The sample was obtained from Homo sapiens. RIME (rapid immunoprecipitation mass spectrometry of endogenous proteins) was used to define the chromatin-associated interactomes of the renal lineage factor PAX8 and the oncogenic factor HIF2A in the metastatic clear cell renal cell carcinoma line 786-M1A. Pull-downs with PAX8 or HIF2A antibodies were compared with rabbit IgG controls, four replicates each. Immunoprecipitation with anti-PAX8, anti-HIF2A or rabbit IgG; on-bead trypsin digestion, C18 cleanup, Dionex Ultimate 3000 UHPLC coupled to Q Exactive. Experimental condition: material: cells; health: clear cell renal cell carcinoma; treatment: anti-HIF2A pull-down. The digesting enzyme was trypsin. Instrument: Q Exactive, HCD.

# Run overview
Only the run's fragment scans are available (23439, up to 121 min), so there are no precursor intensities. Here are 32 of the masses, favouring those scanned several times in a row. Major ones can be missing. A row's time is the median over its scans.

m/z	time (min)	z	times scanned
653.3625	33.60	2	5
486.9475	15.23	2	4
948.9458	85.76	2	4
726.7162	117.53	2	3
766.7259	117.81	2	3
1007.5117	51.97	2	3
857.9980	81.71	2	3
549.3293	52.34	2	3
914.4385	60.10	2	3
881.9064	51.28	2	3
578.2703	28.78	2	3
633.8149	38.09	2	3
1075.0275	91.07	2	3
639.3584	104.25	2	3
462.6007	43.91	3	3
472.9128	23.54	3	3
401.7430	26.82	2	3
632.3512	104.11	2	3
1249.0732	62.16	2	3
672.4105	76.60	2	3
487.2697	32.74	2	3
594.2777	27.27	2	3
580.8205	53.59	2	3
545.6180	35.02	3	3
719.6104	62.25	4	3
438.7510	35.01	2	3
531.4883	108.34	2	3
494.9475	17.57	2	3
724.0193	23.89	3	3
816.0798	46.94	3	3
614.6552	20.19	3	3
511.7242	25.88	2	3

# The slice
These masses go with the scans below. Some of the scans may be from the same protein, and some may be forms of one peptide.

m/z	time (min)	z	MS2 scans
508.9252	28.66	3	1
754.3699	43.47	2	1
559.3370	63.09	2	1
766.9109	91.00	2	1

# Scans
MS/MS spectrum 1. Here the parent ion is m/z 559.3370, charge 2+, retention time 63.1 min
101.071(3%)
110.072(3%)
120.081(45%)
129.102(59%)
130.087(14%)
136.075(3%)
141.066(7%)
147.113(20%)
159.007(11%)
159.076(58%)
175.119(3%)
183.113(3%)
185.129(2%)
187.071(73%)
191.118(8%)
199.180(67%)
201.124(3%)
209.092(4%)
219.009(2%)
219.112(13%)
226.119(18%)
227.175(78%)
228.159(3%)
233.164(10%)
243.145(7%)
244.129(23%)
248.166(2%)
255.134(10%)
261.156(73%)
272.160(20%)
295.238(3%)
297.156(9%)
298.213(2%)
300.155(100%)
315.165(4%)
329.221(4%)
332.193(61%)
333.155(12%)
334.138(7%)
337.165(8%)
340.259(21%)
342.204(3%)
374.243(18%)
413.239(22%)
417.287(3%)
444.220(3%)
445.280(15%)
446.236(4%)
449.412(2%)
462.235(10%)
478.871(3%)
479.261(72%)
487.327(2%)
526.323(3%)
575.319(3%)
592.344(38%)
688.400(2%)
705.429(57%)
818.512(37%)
Peak annotations: 147.113 y1 +K | 261.156 y2 +N | 332.193 y3 +A | 479.261 y4 +F | 592.344 y5 +I | 705.429 y6 +L | 818.512 y7 +I | 187.071 b2 +DA | 300.155 b3 +I | 413.239 b4 +I | 526.323 b5 +L | 129.102 y1-H2O | 130.087 y1-NH3 | 243.145 y2-H2O | 244.129 y2-NH3 | 315.165 y3-NH3 | 462.235 y4-NH3 | 575.319 y5-NH3 | 688.400 y6-NH3 | 159.076 a2 | 272.160 a3 | 185.129 int(AI) | 191.118 int(FA-CO) | 199.180 int(II-CO) | 219.112 int(FA) | 227.175 int(II) | 298.213 int(AII) | 333.155 int(FAN) | 340.259 int(IIL) | 374.243 int(LIF) | 445.280 int(LIFA) | 446.236 int(IFAN) | 487.327 int(ILIF) | 120.081 immonium F
Peptide call: DAIILIFANK
Confidence: 98%

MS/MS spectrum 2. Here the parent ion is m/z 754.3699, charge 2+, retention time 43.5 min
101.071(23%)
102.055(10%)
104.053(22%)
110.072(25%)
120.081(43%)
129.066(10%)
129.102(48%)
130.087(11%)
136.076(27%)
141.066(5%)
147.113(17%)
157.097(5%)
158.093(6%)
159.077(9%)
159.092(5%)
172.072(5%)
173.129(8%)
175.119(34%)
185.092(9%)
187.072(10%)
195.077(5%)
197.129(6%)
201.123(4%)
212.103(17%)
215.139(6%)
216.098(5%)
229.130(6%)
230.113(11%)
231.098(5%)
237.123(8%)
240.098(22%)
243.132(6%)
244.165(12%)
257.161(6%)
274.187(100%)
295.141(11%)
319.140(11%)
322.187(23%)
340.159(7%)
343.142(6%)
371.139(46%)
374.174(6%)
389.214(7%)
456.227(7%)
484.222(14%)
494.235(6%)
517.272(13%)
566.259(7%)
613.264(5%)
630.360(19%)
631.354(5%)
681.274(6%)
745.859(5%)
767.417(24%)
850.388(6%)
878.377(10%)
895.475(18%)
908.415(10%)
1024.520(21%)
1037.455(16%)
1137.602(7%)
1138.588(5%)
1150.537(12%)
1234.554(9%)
Peak annotations: 175.119 y1 +R | 274.187 y2 +V | 389.214 y3 +D | 517.272 y4 +Q | 630.360 y5 +L | 767.417 y6 +H | 895.475 y7 +Q | 1024.520 y8 +E | 1137.602 y9 +L | 240.098 b2 +[Gln->pyro-Glu]-QQ | 371.139 b3 +M | 484.222 b4 +L | 613.264 b5 +E | 878.377 b7 +QH | 1234.554 b10 +LQD | 158.093 y1-NH3 | 257.161 y2-NH3 | 212.103 a2 | 343.142 a3 | 456.227 a4 | 850.388 a7 | 745.859 prec-NH3²⁺ | 215.139 int(LE-CO) | 243.132 int(LE) | 374.174 int(MLE) | 494.235 int(HLQD) | 101.071 immonium Q | 102.055 immonium E | 104.053 immonium M | 110.072 immonium H
Peptide call: [Gln->pyro-Glu]-QQMLEQHLQDVR
Confidence: 99%

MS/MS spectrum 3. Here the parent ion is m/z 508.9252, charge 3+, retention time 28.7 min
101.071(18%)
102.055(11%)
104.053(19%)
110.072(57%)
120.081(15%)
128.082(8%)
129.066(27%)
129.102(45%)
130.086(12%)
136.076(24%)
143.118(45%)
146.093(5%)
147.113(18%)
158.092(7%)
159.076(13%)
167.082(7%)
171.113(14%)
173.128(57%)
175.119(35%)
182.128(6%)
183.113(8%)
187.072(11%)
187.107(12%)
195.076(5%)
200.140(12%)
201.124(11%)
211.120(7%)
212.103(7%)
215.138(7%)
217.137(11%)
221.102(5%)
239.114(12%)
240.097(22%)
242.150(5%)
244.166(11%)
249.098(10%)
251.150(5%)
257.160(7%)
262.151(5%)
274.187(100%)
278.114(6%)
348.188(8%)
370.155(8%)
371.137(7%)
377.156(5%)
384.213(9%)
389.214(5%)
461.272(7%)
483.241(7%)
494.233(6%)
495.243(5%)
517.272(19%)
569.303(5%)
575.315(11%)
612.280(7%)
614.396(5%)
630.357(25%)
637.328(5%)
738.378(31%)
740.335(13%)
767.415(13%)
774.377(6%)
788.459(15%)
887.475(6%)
Relative to scan 2, the neutral mass is about 17.03 Da heavier. Recurring here: that scan's y1, y2, y3, y4, y5 and y6.
Peak annotations: 175.119 y1 +R | 274.187 y2 +V | 389.214 y3 +D | 517.272 y4 +Q | 630.357 y5 +L | 767.415 y6 +H | 384.213 y6²⁺ | 569.303 y9²⁺ +LEQ | 158.092 y1-NH3 | 257.160 y2-NH3 | 239.114 b2-H2O | 240.097 b2-NH3 | 370.155 b3-H2O | 371.137 b3-NH3 | 483.241 b4-H2O | 612.280 b5-H2O | 740.335 b6-H2O | 101.071 a1 | 242.150 int(LQ) | 251.150 int(HL) | 494.233 int(HLQD) | 102.055 immonium E | 104.053 immonium M | 110.072 immonium H
Peptide call: QQMLEQHLQDVR
Confidence: 99%

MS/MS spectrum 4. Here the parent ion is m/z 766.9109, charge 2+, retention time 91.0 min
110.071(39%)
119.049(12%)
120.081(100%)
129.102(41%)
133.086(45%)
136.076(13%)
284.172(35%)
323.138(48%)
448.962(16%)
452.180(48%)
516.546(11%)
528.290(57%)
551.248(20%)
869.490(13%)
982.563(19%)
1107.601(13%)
Peak annotations: 284.172 y2 +HK | 528.290 y4 +PF | 869.490 y7 +LID | 982.563 y8 +I | 323.138 b2 +[Formyl]-FF | 452.180 b3 +E | 551.248 b4 +V | 129.102 y1-H2O | 110.071 immonium H | 120.081 immonium F
Peptide call: [Formyl]-FFEVILIDPFHK
Confidence: 80%
Lower-ranked matches: anything else - 20%

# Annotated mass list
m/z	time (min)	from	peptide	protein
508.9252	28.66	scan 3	QQMLEQHLQDVR	STAT3
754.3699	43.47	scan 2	[Gln->pyro-Glu]-QQMLEQHLQDVR	STAT3
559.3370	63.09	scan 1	DAIILIFANK	ARF6 (or a close relative)
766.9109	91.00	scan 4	[Formyl]-FFEVILIDPFHK (uncertain)	RPL15, if the peptide is right